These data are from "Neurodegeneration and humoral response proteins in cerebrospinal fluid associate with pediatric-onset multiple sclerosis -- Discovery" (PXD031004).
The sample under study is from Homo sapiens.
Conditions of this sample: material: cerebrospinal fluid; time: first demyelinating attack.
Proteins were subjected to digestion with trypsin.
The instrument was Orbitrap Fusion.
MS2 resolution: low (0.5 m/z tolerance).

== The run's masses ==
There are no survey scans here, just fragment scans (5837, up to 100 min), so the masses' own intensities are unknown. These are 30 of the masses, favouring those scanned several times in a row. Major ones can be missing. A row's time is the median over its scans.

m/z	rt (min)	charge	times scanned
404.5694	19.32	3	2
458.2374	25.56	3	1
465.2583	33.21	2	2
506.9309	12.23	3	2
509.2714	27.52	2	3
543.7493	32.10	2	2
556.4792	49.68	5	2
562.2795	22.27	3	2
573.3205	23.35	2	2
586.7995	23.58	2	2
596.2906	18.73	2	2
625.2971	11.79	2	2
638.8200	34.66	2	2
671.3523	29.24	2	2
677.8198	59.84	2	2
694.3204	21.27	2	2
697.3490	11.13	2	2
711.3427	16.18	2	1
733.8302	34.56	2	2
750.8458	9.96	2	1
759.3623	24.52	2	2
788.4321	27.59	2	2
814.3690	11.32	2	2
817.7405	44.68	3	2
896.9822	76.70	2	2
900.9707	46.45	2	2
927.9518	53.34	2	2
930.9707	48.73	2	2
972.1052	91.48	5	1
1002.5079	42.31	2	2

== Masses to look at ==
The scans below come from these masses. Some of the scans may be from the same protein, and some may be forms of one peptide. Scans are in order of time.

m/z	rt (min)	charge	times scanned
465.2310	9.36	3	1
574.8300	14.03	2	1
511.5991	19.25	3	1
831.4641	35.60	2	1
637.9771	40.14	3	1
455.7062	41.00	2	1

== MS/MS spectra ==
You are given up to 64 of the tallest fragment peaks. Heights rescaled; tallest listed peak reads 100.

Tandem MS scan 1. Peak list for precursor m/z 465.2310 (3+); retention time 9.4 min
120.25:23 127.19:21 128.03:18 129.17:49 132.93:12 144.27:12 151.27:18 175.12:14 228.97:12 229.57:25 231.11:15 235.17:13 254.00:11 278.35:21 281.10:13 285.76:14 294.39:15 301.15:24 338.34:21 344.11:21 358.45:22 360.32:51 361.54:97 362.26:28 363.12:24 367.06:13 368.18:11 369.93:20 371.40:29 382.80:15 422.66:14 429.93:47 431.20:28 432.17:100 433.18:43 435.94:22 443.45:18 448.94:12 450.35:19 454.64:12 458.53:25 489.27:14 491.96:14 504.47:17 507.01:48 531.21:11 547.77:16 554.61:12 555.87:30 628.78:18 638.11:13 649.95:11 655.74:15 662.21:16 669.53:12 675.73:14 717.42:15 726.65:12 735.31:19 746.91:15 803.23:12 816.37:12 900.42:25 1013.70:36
Putative peptide: ADGGGVVYSGTPWK [probable, 90%]
Fragment ions: y_3 (429.93) | y_4 (531.21) | b_4 (301.15) | b_8++ (360.32) | b_10++ (432.17) | y_1-H2O (129.17)

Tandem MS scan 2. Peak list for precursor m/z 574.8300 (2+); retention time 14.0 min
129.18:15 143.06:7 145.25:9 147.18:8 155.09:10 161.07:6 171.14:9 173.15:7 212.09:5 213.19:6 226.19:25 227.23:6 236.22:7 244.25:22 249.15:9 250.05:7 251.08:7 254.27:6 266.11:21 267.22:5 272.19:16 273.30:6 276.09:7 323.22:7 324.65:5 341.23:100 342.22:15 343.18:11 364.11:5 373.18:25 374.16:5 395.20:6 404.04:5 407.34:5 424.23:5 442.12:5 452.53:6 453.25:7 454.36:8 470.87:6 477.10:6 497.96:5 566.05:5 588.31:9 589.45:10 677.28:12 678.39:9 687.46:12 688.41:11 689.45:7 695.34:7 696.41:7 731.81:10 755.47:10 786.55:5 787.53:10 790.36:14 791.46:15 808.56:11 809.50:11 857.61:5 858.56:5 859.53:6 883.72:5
Putative peptide: QHGELLPARK [favoured, 80%] / HQQTVTIPPK [outside chance, 10%]
Fragment ions, assuming the first: y_1 (147.18) | b_2 (266.11) | b_3 (323.22) | y_1-H2O (129.18) | y_4-H2O (453.25) | y_4-NH3 (454.36) | y_7-H2O (808.56) | y_7-NH3 (809.50) | b_2-NH3 (249.15) | a_4 (424.23)

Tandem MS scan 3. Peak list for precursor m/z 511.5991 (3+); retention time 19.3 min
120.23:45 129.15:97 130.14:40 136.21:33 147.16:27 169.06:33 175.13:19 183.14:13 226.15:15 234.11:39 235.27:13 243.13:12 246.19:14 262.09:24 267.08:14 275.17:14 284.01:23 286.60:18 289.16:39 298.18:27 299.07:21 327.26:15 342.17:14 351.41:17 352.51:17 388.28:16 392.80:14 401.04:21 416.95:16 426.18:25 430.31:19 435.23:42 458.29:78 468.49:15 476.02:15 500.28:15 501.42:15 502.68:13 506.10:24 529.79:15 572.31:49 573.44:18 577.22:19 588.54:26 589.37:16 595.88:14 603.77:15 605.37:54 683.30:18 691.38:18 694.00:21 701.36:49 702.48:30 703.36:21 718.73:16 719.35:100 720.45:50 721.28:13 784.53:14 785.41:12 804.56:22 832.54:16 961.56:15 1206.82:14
Putative peptide: RLGMFNIQ(deam)HC(cam)KK [secure, 99%]
Fragment ions: y_1 (147.16) | y_2 (275.17) | y_3 (435.23) | y_4 (572.31) | y_5 (701.36) | y_9++ (603.77) | b_3 (327.26) | b_4 (458.29) | b_5 (605.37) | b_6 (719.35) | b_7 (832.54) | b_7++ (416.95) | b_8 (961.56) | b_11++ (694.00) | y_5-H2O (683.30) | a_4 (430.31) | a_1 or y_1-H2O (129.15) | y_5++ or b_6-H2O++ (351.41) | imm(F) (120.23) | y_4 13C (573.44) | b_6 13C (720.45)

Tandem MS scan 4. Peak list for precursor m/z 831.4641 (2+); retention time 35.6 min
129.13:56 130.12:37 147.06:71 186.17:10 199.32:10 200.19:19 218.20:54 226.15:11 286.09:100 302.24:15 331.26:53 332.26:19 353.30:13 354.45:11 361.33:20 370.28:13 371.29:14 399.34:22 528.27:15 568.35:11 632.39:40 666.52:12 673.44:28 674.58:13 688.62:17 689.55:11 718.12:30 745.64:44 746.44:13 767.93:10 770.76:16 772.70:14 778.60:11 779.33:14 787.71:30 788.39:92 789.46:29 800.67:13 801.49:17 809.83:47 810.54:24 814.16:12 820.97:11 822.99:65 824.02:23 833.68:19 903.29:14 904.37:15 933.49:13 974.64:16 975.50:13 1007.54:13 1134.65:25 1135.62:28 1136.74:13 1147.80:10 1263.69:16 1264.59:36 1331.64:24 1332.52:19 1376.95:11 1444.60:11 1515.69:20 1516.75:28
Putative peptide: ESRRGHGHLTSILAK [probable, 90%]
Fragment ions: y_1 (147.06) | y_2 (218.20) | y_3 (331.26) | y_6 (632.39) | y_7 (745.64) | b_12 (1331.64) | b_12++ (666.52) | b_14 (1515.69) | y_1-H2O (129.13) | y_2-H2O (200.19) | b_5-H2O (568.35) | y_7 13C (746.44) | b_12 13C (1332.52)

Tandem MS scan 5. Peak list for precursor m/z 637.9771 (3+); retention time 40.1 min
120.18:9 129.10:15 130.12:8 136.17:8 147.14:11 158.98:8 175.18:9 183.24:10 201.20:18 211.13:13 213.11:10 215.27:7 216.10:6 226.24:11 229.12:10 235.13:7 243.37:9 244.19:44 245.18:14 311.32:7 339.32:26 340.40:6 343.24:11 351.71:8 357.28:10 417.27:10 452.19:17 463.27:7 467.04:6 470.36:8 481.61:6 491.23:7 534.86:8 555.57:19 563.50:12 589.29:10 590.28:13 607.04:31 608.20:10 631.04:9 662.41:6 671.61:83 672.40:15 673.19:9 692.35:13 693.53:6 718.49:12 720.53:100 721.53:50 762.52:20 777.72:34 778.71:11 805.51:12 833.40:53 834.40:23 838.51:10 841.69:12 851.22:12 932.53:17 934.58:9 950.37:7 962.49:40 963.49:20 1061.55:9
Putative peptide: KDGEM(ox)DRNFDTLDLPK via the M+2 peak [favoured, 65%] / KDGEM(ox)DRN(deam)FDTLDLPK via the M+1 peak [outside chance, 10%] / other [outside chance, 25%]
Fragment ions, assuming the first: y_1 (147.14) | y_3 (357.28) | y_13++ (805.51) | b_6 (692.35) | b_8 (962.49) | b_8++ (481.61) | b_9++ (555.57) | b_13++ (777.72) | y_1-H2O (129.10) | y_3-H2O (339.32) | y_2-H2O or b_2-H2O (226.24) | y_2 or b_2 (244.19) | b_14++ or y_14++ (833.40) | imm(F) (120.18) | b_6 13C (693.53) | b_8 13C (963.49)

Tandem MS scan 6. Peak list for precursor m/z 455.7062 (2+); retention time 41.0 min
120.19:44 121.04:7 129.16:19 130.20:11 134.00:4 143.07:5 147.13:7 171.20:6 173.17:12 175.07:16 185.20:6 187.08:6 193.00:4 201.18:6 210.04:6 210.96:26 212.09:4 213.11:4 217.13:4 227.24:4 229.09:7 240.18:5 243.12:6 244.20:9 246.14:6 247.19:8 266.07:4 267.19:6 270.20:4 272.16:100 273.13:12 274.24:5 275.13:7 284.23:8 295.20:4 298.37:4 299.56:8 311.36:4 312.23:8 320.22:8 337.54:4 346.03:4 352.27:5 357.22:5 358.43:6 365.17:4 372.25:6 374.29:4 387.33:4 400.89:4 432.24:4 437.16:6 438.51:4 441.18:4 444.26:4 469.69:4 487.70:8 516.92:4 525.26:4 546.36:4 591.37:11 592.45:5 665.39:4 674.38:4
Putative peptide: DGFFGN(deam)PR [secure, 98%]
Fragment ions: y_1 (175.07) | y_2 (272.16) | y_3 (387.33) | y_4 (444.26) | y_5 (591.37) | b_2 (173.17) | b_3 (320.22) | imm(F) (120.19) | y_5 13C (592.45)

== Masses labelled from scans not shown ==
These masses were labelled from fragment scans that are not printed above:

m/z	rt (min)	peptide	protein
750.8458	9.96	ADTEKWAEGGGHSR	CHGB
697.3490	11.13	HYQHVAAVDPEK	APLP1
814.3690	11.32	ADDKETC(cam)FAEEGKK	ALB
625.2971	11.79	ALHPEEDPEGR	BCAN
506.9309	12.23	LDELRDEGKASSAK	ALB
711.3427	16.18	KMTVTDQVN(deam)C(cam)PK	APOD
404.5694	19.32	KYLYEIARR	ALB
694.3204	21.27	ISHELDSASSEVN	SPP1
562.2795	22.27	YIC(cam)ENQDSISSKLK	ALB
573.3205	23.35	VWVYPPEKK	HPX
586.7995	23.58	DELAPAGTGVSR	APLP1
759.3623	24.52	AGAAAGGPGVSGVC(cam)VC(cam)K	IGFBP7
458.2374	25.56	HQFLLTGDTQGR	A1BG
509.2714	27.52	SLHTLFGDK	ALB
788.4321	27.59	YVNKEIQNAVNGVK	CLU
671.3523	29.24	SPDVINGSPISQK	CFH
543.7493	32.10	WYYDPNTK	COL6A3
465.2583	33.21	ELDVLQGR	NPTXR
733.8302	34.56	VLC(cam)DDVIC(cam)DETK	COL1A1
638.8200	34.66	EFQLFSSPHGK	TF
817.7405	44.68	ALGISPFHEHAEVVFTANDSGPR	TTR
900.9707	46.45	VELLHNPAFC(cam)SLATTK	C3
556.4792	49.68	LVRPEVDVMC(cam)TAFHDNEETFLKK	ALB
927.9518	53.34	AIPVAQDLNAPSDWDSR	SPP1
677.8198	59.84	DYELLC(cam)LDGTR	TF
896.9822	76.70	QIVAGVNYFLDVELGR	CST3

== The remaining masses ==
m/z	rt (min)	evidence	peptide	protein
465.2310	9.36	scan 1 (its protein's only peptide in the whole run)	ADGGGVVYSGTPWK	TENT4B (rests on one peptide)
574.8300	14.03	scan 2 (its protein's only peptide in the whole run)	QHGELLPARK (uncertain)	BLTP2, if the peptide is right (rests on one peptide)
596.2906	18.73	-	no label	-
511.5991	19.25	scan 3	RLGMFNIQ(deam)HC(cam)KK	SERPINA1
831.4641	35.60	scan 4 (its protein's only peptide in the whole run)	ESRRGHGHLTSILAK	UBN1 (rests on one peptide)
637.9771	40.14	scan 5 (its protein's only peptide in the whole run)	KDGEM(ox)DRNFDTLDLPK via the M+2 peak (uncertain)	ARVCF, if the peptide is right (rests on one peptide)
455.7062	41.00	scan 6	DGFFGN(deam)PR	IGHM (or a close relative)
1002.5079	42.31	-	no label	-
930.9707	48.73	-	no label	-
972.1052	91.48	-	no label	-